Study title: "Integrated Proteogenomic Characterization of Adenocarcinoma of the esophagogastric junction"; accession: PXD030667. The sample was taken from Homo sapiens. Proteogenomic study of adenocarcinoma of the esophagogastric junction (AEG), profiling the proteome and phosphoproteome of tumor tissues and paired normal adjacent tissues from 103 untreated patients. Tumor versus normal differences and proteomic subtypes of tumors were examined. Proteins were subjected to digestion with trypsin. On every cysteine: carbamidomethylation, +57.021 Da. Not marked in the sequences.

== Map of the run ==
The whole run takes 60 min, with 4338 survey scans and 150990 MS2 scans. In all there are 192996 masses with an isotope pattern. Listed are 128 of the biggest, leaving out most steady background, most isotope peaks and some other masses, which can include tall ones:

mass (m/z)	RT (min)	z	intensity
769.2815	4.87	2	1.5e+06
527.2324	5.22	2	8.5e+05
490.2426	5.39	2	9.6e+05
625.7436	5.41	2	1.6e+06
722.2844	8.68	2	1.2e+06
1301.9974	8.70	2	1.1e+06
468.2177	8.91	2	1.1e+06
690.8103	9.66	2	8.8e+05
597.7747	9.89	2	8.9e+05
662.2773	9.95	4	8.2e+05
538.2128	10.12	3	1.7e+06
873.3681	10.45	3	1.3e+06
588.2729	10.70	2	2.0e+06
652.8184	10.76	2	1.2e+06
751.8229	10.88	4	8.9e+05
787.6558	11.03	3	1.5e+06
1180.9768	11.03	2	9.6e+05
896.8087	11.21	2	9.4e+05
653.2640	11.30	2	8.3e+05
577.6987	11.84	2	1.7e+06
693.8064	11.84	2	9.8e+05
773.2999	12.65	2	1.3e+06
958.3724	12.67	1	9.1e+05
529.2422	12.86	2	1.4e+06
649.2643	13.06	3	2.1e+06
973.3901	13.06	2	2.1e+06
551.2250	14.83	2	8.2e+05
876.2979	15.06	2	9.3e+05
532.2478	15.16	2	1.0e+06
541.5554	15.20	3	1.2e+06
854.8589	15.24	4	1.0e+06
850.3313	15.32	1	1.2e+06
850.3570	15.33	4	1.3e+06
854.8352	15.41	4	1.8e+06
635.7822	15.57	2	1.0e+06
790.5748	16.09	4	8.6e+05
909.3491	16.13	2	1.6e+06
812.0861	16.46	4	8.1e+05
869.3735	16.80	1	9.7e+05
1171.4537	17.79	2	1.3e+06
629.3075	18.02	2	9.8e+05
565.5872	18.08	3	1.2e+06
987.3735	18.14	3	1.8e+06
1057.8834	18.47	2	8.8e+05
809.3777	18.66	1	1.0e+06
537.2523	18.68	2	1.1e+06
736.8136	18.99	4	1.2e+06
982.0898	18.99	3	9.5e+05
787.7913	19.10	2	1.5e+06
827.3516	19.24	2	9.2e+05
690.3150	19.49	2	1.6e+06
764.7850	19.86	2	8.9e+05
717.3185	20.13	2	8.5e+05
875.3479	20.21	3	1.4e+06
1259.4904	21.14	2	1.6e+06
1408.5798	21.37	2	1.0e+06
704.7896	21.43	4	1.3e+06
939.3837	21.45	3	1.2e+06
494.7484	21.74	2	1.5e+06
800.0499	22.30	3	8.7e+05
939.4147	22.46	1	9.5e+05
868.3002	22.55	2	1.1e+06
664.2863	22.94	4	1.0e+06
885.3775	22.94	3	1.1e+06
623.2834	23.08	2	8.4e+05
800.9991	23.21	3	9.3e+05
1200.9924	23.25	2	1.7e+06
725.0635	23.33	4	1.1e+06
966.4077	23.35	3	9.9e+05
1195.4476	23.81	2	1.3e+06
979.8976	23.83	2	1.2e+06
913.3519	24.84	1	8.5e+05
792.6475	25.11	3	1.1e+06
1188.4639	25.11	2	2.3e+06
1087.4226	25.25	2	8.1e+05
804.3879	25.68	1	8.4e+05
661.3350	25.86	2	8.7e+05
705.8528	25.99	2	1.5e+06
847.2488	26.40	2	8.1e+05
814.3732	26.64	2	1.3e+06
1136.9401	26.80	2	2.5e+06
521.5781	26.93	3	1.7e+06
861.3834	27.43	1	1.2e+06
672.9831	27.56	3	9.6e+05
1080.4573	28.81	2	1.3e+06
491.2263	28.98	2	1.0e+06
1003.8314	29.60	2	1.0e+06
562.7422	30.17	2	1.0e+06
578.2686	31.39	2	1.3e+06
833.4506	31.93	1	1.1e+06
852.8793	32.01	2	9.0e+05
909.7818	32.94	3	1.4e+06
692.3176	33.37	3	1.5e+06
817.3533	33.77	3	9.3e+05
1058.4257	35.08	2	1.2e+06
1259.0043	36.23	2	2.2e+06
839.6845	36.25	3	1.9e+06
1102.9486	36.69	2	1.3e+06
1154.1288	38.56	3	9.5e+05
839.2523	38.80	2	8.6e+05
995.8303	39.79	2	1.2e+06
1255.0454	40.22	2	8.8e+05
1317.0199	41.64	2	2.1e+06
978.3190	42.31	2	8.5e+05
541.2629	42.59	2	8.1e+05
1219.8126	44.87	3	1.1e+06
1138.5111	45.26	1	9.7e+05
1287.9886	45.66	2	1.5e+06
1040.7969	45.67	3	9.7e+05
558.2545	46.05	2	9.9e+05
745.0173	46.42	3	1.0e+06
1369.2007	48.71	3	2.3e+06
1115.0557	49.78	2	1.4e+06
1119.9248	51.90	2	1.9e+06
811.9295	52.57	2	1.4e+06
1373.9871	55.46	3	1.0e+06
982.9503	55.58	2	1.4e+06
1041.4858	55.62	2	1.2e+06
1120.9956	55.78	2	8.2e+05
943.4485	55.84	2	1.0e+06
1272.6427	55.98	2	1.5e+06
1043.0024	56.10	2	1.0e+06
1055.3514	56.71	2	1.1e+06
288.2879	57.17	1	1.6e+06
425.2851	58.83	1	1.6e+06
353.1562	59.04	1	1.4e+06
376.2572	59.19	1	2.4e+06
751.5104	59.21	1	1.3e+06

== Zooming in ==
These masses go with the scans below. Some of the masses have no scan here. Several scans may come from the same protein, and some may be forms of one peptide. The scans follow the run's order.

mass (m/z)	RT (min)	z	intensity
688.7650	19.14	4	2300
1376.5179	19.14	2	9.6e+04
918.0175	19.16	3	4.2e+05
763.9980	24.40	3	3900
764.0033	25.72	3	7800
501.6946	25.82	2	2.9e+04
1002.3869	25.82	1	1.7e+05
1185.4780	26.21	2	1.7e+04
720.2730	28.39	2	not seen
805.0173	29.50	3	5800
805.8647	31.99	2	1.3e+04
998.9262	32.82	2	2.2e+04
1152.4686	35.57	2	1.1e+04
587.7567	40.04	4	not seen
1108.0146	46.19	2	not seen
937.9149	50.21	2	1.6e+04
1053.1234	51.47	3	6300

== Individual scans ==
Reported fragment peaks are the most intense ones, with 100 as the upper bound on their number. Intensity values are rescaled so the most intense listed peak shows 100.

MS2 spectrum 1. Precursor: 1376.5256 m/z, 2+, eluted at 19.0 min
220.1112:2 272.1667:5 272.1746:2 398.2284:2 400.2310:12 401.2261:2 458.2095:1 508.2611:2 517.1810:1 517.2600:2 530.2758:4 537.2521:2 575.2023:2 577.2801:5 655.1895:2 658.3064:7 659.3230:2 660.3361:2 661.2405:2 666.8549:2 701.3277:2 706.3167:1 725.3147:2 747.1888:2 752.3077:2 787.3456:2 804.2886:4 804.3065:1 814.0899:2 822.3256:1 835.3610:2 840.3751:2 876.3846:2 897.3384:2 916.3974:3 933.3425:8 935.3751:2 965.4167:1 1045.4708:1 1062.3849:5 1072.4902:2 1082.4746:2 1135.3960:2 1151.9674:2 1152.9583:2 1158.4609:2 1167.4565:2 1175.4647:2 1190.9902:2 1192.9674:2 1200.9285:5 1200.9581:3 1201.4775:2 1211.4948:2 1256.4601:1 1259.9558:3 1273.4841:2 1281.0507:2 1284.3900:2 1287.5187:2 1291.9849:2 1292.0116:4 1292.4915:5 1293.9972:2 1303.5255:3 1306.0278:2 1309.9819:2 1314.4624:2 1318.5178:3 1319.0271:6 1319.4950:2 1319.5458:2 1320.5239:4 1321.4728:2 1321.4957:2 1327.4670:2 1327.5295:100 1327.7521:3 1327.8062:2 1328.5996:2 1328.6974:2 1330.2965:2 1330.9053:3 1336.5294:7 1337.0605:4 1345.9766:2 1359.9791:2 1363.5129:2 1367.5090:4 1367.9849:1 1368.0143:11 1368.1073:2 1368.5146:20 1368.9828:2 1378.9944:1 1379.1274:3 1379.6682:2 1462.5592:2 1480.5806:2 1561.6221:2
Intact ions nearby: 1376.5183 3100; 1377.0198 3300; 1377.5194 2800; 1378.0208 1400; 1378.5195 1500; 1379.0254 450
Sequences that fit: {"VHDRS[Phospho]EEEEEEEEEEEEEQPR": "99%"}
Protein: DDB1- and CUL4-associated factor 8 (DCAF8, Q5TAQ9)
Peak labels: 272.1746 y2; 400.2310 y3; 508.2611 b4; 577.2801 b5-98; 658.3064 y5; 706.3167 b6-98; 787.3456 y6; 804.3065 b6; 835.3610 b7-98; 916.3974 y7; 933.3425 b7; 1062.3849 b8; 1151.9674 y18-98^2; 1200.9581 y18^2; 1303.5255 y10; 1327.5295 precursor-98^2; 1367.5090 precursor-18^2; 1368.0143 precursor-17^2; 1368.5146 precursor-17^2 M+1; 1480.5806 b12-98; 1561.6221 y12

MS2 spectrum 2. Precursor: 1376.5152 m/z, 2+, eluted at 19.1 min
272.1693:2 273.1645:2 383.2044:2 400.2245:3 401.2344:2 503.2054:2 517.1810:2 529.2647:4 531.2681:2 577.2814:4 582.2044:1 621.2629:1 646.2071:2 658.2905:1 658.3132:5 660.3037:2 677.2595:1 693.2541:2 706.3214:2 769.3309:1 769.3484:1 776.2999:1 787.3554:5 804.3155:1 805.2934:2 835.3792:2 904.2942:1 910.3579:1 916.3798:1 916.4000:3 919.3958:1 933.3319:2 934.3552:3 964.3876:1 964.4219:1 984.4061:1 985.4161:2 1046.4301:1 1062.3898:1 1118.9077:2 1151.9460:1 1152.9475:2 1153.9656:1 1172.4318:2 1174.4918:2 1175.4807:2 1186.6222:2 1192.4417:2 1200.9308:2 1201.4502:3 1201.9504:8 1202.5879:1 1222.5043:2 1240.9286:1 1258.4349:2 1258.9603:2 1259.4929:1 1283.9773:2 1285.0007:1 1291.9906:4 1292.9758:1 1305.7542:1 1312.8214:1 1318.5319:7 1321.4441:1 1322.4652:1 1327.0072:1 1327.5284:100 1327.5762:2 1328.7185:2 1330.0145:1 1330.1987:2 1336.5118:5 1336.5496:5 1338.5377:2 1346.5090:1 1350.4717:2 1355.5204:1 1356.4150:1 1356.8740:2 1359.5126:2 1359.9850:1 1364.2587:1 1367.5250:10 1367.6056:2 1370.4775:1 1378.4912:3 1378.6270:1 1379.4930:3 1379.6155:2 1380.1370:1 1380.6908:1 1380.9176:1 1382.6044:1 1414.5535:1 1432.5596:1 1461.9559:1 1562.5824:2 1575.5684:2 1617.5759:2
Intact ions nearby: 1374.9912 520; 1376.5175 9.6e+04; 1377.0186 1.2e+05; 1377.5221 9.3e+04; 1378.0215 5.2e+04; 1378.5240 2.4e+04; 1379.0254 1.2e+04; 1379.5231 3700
The same precursor as scan 1 and at about the same time. Shared peaks include scan 1's b6, b7, b8, y2, y3, y5, y6 and y7.
Sequences that fit: {"VHDRS[Phospho]EEEEEEEEEEEEEQPR": "99%"}
Protein: DDB1- and CUL4-associated factor 8 (DCAF8, Q5TAQ9)
Peak labels: 272.1693 y2; 383.2044 y3-17; 400.2245 y3; 529.2647 y4; 577.2814 b5-98; 658.3132 y5; 706.3214 b6-98; 769.3484 y6-18; 776.2999 a6; 787.3554 y6; 804.3155 b6; 835.3792 b7-98; 910.3579 y14^2; 916.4000 y7; 933.3319 b7; 934.3552 b15-98^2; 964.4219 b8-98; 1062.3898 b8; 1151.9460 y18-98^2; 1174.4918 y9; 1192.4417 y18-17^2; 1200.9308 y18^2; 1222.5043 b10-98; 1240.9286 b19^2; 1258.4349 y19^2; 1327.0072 y20^2; 1327.5284 precursor-98^2; 1367.5250 precursor-18^2; 1414.5535 y11-18; 1432.5596 y11

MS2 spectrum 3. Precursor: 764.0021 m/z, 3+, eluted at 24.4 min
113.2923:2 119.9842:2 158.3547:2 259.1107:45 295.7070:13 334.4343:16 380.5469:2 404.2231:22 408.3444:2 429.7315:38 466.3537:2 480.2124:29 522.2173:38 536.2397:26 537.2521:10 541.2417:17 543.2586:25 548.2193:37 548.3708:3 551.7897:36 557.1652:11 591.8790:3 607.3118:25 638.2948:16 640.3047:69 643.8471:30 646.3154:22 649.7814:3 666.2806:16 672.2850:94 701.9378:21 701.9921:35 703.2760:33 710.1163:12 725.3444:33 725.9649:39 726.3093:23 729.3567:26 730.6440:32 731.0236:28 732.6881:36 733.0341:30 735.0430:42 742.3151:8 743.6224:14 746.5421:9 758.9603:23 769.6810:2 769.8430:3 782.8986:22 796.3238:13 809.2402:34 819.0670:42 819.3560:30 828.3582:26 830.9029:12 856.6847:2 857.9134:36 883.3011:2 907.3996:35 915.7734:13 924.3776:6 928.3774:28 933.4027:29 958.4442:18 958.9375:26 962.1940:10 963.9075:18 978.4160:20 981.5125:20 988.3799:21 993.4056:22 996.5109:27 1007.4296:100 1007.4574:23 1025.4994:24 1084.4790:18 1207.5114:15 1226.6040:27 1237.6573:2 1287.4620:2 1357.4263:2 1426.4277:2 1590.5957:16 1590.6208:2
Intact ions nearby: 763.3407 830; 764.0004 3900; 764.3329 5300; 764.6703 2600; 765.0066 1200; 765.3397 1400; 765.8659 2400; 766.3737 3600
Sequences that fit: {"YISDGVECSPPAS[Phospho]PARPNHR": "75%", "YISDGVECS[Phospho]PPASPARPNHR": "10%"}
Protein: MARVEL domain-containing protein 2 (MARVELD2, Q8N4S9)
Peak labels (first sequence): 536.2397 b5; 543.2586 y9^2; 640.3047 y11^2; 819.3560 y14-18^2; 828.3582 y14^2; 924.3776 b8; 958.4442 y18-98^2; 958.9375 y18-98^2 M+1; 963.9075 y17^2; 993.4056 b9-18; 1007.4296 y18^2

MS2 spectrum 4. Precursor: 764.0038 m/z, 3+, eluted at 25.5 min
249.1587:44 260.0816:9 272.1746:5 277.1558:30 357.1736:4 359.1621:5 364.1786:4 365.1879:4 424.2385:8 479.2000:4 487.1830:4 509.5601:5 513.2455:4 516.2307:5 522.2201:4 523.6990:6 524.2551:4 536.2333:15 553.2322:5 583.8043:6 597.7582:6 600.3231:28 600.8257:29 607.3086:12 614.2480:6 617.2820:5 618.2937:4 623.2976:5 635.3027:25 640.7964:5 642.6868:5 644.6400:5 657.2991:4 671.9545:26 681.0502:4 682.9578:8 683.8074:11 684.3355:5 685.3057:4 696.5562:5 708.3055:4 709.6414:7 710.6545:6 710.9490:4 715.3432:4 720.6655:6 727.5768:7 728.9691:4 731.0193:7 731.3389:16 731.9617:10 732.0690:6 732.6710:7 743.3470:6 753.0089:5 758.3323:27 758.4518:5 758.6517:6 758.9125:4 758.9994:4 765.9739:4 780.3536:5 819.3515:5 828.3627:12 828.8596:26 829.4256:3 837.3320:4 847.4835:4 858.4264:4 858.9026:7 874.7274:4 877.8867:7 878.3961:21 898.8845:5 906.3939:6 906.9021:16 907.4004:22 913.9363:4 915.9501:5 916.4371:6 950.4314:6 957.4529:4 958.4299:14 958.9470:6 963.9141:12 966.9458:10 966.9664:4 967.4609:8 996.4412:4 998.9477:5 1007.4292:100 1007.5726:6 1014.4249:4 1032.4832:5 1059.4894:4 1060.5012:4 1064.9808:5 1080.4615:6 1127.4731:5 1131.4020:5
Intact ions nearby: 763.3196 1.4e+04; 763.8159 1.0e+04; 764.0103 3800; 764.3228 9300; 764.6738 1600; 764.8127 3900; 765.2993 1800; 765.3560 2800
Sequences that fit: {"YISDGVECS[Phospho]PPASPARPNHR": "85%"}
Protein: MARVEL domain-containing protein 2 (MARVELD2, Q8N4S9)
Peak labels: 249.1587 a2; 277.1558 b2; 424.2385 y7^2; 536.2333 b5; 600.3231 y11^2; 600.8257 y11^2 M+1; 607.3086 a6; 617.2820 b6-18; 635.3027 b6; 671.9545 y18^3; 731.3389 precursor-98^3; 758.3323 precursor-17^3; 819.3515 y14-18^2; 828.3627 y14^2; 877.8867 y15^2; 906.3939 y16^2; 958.4299 y18-98^2; 963.9141 y17^2; 1007.4292 y18^2

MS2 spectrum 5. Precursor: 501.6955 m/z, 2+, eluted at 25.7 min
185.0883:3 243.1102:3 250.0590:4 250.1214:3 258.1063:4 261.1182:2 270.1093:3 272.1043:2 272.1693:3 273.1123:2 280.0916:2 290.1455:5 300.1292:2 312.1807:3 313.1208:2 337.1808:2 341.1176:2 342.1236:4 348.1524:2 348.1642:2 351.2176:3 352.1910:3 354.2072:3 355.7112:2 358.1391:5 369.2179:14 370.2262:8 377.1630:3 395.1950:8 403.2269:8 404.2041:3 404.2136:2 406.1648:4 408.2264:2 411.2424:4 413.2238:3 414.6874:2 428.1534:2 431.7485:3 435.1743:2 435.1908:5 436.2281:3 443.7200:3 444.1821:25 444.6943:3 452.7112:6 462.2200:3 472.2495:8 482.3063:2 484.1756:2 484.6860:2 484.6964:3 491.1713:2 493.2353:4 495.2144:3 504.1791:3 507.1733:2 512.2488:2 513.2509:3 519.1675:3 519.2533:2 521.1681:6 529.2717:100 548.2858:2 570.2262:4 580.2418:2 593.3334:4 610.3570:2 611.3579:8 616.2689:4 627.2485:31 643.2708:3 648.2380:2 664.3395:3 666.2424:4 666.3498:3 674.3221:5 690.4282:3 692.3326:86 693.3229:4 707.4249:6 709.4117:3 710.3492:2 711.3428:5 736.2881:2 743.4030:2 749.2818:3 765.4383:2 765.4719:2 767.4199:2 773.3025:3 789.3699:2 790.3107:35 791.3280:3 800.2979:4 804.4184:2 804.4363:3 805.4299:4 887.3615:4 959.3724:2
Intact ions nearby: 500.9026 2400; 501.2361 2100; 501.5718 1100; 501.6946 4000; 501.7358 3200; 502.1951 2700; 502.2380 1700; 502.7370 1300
Sequences that fit: {"DPYGS[Phospho]LDR": "99%"}
Protein: MARVEL domain-containing protein 2 (MARVELD2, Q8N4S9)
Peak labels: 290.1455 y2; 348.1524 a3; 358.1391 b3-18; 395.1950 y7-98^2; 403.2269 y3; 435.1743 y7-18^2; 444.1821 y7^2; 452.7112 precursor-98^2; 472.2495 y4-98; 529.2717 y5-98; 570.2262 y4; 627.2485 y5; 692.3326 y6-98; 790.3107 y6; 887.3615 y7

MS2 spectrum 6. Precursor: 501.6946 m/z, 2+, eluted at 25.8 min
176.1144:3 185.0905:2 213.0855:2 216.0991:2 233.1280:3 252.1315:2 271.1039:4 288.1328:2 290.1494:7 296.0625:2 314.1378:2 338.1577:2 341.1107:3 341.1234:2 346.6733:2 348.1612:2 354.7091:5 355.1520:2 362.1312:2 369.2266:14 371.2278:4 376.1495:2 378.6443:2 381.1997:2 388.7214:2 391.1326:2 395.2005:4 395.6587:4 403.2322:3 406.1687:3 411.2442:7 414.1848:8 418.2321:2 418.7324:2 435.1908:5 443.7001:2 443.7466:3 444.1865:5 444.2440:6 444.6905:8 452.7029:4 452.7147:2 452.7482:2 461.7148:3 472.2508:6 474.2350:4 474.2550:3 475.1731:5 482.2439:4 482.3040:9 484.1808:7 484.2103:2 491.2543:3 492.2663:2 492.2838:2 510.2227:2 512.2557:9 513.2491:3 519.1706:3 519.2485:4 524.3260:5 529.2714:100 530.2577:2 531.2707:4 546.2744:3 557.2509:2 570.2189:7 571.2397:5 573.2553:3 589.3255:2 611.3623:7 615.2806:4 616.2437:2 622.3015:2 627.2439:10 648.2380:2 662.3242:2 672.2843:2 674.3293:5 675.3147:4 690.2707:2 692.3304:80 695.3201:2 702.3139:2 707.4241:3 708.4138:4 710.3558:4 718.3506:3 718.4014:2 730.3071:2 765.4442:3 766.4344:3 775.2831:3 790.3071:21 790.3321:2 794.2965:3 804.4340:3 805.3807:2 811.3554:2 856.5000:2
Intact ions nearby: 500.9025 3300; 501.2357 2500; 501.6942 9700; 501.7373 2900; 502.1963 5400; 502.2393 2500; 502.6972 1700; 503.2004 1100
The same precursor as scan 5 and at about the same time. Recurring here: that scan's y2, y3, y4, y5, y6 and y7^2.
Sequences that fit: {"DPYGS[Phospho]LDR": "99%"}
Protein: MARVEL domain-containing protein 2 (MARVELD2, Q8N4S9)
Peak labels: 185.0905 a2; 213.0855 b2; 290.1494 y2; 346.6733 y6-98^2; 348.1612 a3; 376.1495 b3; 395.2005 y7-98^2; 395.6587 y6^2; 403.2322 y3; 444.1865 y7^2; 452.7147 precursor-98^2; 472.2508 y4-98; 529.2714 y5-98; 570.2189 y4; 615.2806 b6-98; 627.2439 y5; 692.3304 y6-98; 730.3071 b7-98; 790.3071 y6

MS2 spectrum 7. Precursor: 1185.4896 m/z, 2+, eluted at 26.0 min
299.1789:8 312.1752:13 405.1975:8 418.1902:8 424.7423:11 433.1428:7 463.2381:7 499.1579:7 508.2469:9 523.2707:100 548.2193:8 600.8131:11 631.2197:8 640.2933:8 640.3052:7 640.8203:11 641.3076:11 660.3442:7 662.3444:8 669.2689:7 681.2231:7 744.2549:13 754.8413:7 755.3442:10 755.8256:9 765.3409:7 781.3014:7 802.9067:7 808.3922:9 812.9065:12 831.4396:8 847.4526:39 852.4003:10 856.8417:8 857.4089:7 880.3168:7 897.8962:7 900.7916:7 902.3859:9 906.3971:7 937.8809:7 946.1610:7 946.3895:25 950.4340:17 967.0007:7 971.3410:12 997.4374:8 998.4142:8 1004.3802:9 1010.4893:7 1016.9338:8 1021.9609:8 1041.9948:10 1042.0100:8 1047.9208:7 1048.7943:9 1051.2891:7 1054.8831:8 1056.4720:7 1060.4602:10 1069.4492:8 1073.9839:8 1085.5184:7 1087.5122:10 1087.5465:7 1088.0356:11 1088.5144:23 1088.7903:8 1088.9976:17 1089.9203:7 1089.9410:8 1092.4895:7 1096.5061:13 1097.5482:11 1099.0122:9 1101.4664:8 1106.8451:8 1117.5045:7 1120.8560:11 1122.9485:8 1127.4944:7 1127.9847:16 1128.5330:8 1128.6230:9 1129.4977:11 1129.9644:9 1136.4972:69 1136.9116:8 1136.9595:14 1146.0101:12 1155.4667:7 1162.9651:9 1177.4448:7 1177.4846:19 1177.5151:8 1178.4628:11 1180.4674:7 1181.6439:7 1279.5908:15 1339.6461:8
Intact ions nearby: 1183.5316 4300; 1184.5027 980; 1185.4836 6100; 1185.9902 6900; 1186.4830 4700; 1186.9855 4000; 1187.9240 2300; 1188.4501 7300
Sequences that fit: {"YIS[Phospho]DGVECSPPAS[Phospho]PARPNHR": "50%", "YISDGVECS[Phospho]PPAS[Phospho]PARPNHR": "35%"}
Protein: MARVEL domain-containing protein 2 (MARVELD2, Q8N4S9)
Peak labels (first sequence): 312.1752 y2; 433.1428 internal PPAS[Phospho]; 523.2707 y4; 640.3052 y11^2; 662.3444 y5-17; 754.8413 y13-18^2; 755.3442 y13-18^2 M+1; 847.4526 y7; 857.4089 y16-98^2; 897.8962 y16-17^2; 906.3971 y16^2; 997.4374 y8-17; 998.4142 y18-98^2; 1085.5184 y9; 1089.9203 b19-17^2; 1136.4972 precursor-98^2; 1181.6439 y11-98; 1279.5908 y11

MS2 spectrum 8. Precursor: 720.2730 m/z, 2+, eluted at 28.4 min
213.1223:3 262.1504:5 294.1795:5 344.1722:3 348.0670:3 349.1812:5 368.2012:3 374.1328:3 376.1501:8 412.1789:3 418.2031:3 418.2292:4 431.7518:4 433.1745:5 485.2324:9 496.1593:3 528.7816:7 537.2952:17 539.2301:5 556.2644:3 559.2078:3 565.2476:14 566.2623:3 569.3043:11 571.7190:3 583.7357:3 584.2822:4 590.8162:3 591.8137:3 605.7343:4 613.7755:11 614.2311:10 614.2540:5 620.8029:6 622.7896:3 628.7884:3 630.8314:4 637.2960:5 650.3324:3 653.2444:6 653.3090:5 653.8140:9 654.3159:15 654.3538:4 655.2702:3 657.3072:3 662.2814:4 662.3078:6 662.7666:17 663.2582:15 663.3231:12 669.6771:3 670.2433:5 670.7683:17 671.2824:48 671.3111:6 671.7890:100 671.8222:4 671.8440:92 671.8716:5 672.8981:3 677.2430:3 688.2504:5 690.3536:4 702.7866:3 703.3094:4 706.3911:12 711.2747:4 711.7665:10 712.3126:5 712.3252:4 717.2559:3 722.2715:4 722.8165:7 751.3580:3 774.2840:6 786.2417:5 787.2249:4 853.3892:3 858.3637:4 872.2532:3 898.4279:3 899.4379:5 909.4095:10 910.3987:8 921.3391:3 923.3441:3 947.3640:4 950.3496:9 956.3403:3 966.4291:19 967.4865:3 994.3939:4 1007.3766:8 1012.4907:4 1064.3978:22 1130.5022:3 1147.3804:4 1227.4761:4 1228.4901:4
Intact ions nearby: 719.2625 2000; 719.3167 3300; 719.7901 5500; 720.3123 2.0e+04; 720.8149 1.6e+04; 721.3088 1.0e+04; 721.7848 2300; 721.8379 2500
Sequences that fit: {"DPYGGS[Phospho]EGTFSSR": "98%"}
Protein: MARVEL domain-containing protein 2 (MARVELD2, Q8N4S9)
Peak labels: 262.1504 y2; 349.1812 y3; 376.1501 b3; 433.1745 b4; 559.2078 b6-98; 565.2476 y11-98^2; 605.7343 y11-17^2; 613.7755 y12-98^2; 614.2311 y11^2; 637.2960 y6-17; 654.3159 y6; 662.7666 y12^2; 671.2824 precursor-98^2; 688.2504 b7-98; 711.2747 precursor-18^2; 711.7665 precursor-17^2; 786.2417 b7; 909.4095 y9-98; 950.3496 y8; 966.4291 y10-98; 1007.3766 y9; 1064.3978 y10; 1227.4761 y11; 1228.4901 y11 M+1

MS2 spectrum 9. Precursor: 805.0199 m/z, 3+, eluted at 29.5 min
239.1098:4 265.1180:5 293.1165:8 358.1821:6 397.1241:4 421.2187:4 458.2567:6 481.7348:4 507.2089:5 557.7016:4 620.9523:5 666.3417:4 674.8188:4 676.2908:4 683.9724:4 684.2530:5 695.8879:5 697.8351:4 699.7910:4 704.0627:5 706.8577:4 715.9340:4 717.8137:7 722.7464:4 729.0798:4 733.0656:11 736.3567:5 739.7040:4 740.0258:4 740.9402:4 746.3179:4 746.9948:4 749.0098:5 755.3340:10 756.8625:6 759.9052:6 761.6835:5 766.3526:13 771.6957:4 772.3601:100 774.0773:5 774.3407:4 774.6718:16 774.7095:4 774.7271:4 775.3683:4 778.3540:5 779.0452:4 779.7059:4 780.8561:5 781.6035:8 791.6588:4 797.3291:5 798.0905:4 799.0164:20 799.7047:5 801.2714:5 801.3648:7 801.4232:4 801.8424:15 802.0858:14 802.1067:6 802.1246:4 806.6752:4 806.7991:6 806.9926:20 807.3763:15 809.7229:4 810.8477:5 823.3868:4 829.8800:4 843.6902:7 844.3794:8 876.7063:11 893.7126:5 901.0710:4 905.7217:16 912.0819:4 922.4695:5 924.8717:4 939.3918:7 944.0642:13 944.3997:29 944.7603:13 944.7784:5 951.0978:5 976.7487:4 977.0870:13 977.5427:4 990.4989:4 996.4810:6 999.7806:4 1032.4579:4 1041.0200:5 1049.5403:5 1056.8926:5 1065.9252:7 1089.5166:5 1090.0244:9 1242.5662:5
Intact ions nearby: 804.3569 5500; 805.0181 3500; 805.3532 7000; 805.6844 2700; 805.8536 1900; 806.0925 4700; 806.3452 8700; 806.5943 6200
Sequences that fit: unknown

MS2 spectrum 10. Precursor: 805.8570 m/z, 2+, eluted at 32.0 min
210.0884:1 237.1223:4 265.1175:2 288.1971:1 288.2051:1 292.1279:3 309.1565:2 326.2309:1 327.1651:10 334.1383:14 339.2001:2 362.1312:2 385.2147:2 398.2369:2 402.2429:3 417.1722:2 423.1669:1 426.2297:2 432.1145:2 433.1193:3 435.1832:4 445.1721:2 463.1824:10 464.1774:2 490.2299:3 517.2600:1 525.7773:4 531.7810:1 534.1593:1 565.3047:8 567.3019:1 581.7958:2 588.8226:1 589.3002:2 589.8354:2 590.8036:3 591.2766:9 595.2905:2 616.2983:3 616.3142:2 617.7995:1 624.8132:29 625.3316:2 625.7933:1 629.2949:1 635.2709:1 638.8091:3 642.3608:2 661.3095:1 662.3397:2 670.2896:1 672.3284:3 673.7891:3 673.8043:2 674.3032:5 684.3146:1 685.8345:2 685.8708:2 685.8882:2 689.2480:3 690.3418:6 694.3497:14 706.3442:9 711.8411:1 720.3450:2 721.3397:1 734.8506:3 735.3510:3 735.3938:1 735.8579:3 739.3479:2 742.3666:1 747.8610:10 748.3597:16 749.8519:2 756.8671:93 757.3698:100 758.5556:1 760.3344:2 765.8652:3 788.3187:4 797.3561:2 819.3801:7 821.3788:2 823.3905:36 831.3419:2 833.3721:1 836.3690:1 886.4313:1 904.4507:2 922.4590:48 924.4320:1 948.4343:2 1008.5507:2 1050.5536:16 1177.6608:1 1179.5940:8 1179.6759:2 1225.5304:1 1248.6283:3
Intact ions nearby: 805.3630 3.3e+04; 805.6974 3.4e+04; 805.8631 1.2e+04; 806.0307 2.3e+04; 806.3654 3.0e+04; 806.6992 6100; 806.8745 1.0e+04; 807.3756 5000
Sequences that fit: {"TYS[Phospho]EKVEEYNLR": "99%"}
Protein: MARVEL domain-containing protein 2 (MARVELD2, Q8N4S9)
Peak labels: 237.1223 a2; 265.1175 b2; 288.2051 y2; 334.1383 b3-98; 385.2147 y3-17; 402.2429 y3; 432.1145 b3; 463.1824 b4-98; 517.2600 y8-17^2; 525.7773 y8^2; 565.3047 y4; 591.2766 b5-98; 624.8132 y10-98^2; 673.8043 y10^2; 689.2480 b5; 690.3418 b6-98; 694.3497 y5; 706.3442 y11-98^2; 756.8671 precursor-98^2; 757.3698 precursor-98^2 M+1; 788.3187 b6; 819.3801 b7-98; 823.3905 y6; 904.4507 y7-18; 922.4590 y7; 948.4343 b8-98; 1050.5536 y8; 1179.5940 y9; 1225.5304 b10-98; 1248.6283 y10-98

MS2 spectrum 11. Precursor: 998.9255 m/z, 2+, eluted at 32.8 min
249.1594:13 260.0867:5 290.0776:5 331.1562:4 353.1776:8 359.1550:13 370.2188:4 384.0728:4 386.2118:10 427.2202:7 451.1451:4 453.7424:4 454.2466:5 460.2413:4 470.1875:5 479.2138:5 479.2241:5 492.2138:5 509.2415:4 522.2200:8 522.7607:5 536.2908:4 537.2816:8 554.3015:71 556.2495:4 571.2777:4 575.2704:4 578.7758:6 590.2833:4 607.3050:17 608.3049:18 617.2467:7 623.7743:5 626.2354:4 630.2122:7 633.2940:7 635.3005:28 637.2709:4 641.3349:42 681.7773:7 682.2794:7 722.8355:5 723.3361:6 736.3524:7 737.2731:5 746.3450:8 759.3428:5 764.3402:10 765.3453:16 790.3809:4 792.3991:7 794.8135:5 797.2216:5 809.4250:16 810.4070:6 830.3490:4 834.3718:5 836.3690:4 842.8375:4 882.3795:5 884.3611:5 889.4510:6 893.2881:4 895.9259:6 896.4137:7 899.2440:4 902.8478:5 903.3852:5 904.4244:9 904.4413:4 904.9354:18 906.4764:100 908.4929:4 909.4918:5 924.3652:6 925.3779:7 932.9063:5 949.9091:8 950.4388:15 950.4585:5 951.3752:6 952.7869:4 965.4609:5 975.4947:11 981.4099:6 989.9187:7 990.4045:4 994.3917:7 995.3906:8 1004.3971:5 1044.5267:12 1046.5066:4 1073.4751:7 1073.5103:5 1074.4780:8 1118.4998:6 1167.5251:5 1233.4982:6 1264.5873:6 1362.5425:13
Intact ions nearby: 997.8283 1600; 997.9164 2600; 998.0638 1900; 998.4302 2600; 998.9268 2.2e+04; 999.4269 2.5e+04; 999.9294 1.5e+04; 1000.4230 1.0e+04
Compared with scan 4, this peptide measures about 293.15 Da lighter. Recurring here: that scan's b6. Shifted by that mass, divided by the ion's charge: that scan's y11^2 to 453.7424 (y9^2 here), y14^2 to 681.7773 (y12^2 here).
Sequences that fit: {"YISDGVECS[Phospho]PPASPARPN": "99%"}
Protein: MARVEL domain-containing protein 2 (MARVELD2, Q8N4S9)
Peak labels: 249.1594 a2; 260.0867 internal SDG; 290.0776 internal EC; 353.1776 internal PPAS; 359.1550 internal SDGV; 386.2118 y3; 453.7424 y9^2; 454.2466 y9^2 M+1; 479.2138 b4; 537.2816 y5-17; 554.3015 y5; 607.3050 a6; 617.2467 y11^2; 635.3005 b6; 641.3349 y6; 681.7773 y12^2; 682.2794 y12^2 M+1; 736.3524 a7; 746.3450 b7-18; 764.3402 b7; 792.3991 y8-17; 809.4250 y8; 884.3611 b16^2; 889.4510 y9-17; 906.4764 y9; 924.3652 b8; 932.9063 b17^2; 975.4947 y10-98; 989.9187 precursor-18^2; 990.4045 precursor-17^2; 1073.4751 y10; 1074.4780 y10 M+1; 1233.4982 y11; 1264.5873 y12-98; 1362.5425 y12

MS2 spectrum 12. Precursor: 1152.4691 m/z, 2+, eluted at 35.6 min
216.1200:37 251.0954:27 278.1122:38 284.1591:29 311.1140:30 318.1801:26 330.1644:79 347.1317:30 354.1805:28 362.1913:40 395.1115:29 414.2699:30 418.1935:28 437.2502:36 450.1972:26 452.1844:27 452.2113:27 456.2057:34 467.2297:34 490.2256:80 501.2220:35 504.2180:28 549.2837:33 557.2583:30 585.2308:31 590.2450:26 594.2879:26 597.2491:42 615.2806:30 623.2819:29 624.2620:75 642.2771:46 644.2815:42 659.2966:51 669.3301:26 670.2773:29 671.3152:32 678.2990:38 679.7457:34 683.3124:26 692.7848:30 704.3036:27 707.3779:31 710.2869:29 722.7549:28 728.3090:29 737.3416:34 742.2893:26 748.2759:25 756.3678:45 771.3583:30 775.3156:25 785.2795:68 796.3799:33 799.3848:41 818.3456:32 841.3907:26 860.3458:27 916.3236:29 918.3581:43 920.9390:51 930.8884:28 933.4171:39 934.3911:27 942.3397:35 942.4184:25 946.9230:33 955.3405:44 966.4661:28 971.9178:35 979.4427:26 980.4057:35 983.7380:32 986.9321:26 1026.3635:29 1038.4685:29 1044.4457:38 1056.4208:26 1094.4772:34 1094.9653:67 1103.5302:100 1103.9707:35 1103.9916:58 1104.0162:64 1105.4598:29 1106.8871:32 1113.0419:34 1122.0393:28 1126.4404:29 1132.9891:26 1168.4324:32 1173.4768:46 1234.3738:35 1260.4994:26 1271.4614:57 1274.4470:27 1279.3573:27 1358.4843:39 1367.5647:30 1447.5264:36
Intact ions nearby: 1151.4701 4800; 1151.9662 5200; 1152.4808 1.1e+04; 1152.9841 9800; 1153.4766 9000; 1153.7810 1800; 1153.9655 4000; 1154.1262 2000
Sequences that fit: {"TDLANGSLSSSPEEMS[Phospho]GAEEGR": "90%"}
Protein: DDB1- and CUL4-associated factor 8 (DCAF8, Q5TAQ9)
Peak labels: 330.1644 b3; 490.2256 y4; 642.2771 b7-17; 659.2966 b7; 679.7457 y12^2; 785.2795 y7; 818.3456 y8-98; 841.3907 b9-18; 916.3236 y8; 1044.4457 y20^2; 1173.4768 y11-98; 1260.4994 y12-98; 1271.4614 y11; 1358.4843 y12

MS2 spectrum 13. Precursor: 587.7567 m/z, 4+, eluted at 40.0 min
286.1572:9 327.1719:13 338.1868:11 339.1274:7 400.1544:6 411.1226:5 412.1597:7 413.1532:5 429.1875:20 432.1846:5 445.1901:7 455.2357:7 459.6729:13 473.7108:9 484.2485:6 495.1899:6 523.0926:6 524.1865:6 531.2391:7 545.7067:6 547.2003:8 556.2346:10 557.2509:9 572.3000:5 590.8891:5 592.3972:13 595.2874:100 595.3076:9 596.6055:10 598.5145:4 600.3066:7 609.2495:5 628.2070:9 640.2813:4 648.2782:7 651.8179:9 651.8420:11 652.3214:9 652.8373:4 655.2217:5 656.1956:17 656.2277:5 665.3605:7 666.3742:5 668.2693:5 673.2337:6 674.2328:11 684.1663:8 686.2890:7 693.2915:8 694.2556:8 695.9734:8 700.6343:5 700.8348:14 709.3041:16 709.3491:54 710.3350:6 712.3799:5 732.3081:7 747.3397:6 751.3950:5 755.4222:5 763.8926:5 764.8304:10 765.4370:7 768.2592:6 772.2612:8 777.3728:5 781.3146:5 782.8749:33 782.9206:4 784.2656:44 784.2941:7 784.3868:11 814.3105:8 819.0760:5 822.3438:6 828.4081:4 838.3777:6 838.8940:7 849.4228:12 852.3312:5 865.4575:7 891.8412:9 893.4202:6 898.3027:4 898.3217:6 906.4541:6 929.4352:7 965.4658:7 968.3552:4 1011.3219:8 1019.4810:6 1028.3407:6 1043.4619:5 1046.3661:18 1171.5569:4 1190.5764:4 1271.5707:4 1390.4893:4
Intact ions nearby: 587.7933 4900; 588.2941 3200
Sequences that fit: {"KCS[Phospho]AEQFDLPQDHLWEHK": "90%"}
Protein: Histidine protein methyltransferase 1 homolog (METTL18, O95568)
Peak labels: 429.1875 b4-98; 531.2391 b9-98^2; 595.2874 y9^2; 651.8420 y10^2; 686.2890 b6-98; 700.8348 y11-17^2; 709.3491 y11^2; 712.3799 y5; 782.8749 y12^2; 784.2656 b6; 849.4228 y6; 1028.3407 b8-18; 1046.3661 b8; 1171.5569 y9-18

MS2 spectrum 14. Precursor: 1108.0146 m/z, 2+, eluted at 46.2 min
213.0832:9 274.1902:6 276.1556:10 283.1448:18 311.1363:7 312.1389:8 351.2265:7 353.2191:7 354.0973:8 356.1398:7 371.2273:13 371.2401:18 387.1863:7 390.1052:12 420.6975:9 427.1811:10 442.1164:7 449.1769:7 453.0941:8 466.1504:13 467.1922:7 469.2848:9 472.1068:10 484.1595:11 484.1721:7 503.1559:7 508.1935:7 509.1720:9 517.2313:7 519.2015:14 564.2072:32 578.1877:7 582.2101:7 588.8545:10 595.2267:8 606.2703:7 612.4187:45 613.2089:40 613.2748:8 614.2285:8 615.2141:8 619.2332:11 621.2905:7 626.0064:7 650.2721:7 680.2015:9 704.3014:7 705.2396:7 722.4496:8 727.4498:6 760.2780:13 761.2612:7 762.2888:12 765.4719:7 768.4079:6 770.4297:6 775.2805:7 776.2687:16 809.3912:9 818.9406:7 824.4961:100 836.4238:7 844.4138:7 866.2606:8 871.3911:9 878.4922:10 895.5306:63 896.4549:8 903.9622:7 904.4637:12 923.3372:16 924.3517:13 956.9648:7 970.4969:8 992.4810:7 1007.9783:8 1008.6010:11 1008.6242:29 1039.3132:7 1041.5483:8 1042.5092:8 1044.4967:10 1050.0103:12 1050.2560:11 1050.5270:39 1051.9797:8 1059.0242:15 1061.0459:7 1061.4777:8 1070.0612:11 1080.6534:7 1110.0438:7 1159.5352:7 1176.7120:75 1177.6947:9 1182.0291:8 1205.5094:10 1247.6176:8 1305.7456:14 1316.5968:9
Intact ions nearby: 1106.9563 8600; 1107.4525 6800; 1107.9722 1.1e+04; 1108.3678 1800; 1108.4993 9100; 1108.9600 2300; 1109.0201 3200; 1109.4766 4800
Sequences that fit: {"FYSS[Phospho]DTEEPAIAPDLKPVR": "60%", "FYS[Phospho]SDTEEPAIAPDLKPVR": "30%", "FYSSDT[Phospho]EEPAIAPDLKPVR": "5%"}
Protein: MARVEL domain-containing protein 2 (MARVELD2, Q8N4S9)
Peak labels (first sequence): 274.1902 y2; 283.1448 a2; 311.1363 b2; 353.2191 internal PAIA; 371.2401 y3; 427.1811 internal EEPA; 467.1922 b4-98; 582.2101 b5-98; 588.8545 y11^2; 612.4187 y5; 680.2015 b5; 727.4498 y6; 824.4961 y7; 878.4922 y8-17; 895.5306 y8; 903.9622 y17-98^2; 904.4637 y17-98^2 M+1; 1008.6242 y9; 1039.3132 b8; 1059.0242 precursor-98^2; 1176.7120 y11; 1305.7456 y12

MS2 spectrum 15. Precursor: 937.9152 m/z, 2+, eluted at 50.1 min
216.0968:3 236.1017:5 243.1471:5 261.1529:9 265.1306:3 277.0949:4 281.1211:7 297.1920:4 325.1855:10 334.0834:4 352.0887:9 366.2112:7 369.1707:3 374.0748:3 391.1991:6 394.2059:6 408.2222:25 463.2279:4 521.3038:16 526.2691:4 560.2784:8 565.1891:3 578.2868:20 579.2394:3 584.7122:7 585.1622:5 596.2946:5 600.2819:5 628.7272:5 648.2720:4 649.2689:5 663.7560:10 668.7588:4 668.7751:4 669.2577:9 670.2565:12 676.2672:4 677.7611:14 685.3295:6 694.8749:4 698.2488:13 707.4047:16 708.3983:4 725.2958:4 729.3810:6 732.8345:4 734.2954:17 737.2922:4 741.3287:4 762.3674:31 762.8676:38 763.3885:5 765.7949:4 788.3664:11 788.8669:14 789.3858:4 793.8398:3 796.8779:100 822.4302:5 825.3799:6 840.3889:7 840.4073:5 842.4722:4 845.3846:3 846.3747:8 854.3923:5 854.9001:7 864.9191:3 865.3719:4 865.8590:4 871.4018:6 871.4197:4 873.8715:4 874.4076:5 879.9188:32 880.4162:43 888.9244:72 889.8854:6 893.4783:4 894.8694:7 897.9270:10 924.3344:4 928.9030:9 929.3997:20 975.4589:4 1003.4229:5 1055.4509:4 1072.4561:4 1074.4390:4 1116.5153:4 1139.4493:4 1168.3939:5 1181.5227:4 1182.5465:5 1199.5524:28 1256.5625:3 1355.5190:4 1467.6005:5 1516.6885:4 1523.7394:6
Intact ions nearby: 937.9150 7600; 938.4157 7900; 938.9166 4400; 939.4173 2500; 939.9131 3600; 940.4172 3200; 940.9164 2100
Sequences that fit: not identified

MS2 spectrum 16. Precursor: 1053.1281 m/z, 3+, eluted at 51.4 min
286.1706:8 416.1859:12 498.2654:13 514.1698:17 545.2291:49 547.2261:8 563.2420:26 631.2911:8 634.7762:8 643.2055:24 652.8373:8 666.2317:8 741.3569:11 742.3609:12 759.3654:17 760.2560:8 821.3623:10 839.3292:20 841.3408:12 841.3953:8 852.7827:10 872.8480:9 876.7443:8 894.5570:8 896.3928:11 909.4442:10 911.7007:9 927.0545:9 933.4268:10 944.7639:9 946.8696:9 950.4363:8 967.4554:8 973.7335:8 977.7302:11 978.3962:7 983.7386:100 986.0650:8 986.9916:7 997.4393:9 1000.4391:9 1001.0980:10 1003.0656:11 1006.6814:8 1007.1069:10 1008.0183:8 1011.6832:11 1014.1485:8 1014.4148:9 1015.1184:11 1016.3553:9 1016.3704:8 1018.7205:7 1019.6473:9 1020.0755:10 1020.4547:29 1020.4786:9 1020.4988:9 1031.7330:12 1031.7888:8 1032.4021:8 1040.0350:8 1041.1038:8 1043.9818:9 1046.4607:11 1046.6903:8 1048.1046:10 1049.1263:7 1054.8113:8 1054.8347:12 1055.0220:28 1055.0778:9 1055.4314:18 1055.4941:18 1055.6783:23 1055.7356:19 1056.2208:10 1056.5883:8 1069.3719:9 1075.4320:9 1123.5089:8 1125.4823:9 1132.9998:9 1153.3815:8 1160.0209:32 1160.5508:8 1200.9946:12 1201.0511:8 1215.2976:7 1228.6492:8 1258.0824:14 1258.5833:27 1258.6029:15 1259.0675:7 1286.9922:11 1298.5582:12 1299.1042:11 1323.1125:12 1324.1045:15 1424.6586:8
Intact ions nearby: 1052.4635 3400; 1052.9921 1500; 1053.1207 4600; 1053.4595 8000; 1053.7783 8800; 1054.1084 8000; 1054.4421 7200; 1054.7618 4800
Sequences that fit: {"S[Phospho]AAGFEPVPECSDGAIHSWAVEGPQPEPR": "90%"}
Protein: Desmoglein-1 (DSG1, Q02413), a common contaminant
Peak labels: 416.1859 b5-98; 498.2654 y4; 514.1698 b5; 545.2291 b6-98; 643.2055 b6; 741.3569 b8-98; 839.3292 b8; 909.4442 y8; 946.8696 b18^2; 967.4554 b10-98; 1020.4786 precursor-98^3; 1075.4320 b20^2; 1160.0209 y21^2; 1201.0511 y22-17^2; 1258.0824 y23^2; 1258.5833 y23^2 M+1; 1424.6586 y26^2

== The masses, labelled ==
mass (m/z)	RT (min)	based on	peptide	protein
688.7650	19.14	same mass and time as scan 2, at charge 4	VHDRS[Phospho]EEEEEEEEEEEEEQPR	DCAF8
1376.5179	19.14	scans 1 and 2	VHDRS[Phospho]EEEEEEEEEEEEEQPR	DCAF8
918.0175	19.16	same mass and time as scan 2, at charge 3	VHDRS[Phospho]EEEEEEEEEEEEEQPR	DCAF8
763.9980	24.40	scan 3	YISDGVECSPPAS[Phospho]PARPNHR (site uncertain)	MARVELD2
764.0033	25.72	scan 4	YISDGVECS[Phospho]PPASPARPNHR	MARVELD2
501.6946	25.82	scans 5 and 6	DPYGS[Phospho]LDR	MARVELD2
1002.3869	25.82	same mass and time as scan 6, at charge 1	DPYGS[Phospho]LDR	MARVELD2
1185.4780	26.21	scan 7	YIS[Phospho]DGVECSPPAS[Phospho]PARPNHR (site uncertain)	MARVELD2
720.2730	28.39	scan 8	DPYGGS[Phospho]EGTFSSR	MARVELD2
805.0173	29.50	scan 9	unknown	-
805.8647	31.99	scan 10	TYS[Phospho]EKVEEYNLR	MARVELD2
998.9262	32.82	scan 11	YISDGVECS[Phospho]PPASPARPN	MARVELD2
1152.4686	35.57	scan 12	TDLANGSLSSSPEEMS[Phospho]GAEEGR	DCAF8
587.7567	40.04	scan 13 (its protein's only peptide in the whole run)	KCS[Phospho]AEQFDLPQDHLWEHK	METTL18 (rests on one peptide)
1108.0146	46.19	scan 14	FYSS[Phospho]DTEEPAIAPDLKPVR (site uncertain)	MARVELD2
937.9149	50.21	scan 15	unknown	-
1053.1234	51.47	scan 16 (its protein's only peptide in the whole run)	S[Phospho]AAGFEPVPECSDGAIHSWAVEGPQPEPR	DSG1, a contaminant (rests on one peptide)

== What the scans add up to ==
- Scans 1, 2 and 12: 2 peptides of DDB1- and CUL4-associated factor 8 (DCAF8, Q5TAQ9). These scans cover residues 12-33 and 95-115 of its 597 residues.
- Scans 3, 4, 5, 6, 7, 8, 10, 11 and 14: 6 peptides of MARVEL domain-containing protein 2 (MARVELD2, Q8N4S9). These scans cover residues 61-79, 108-127, 135-147, 157-164 and 171-182 of its 558 residues.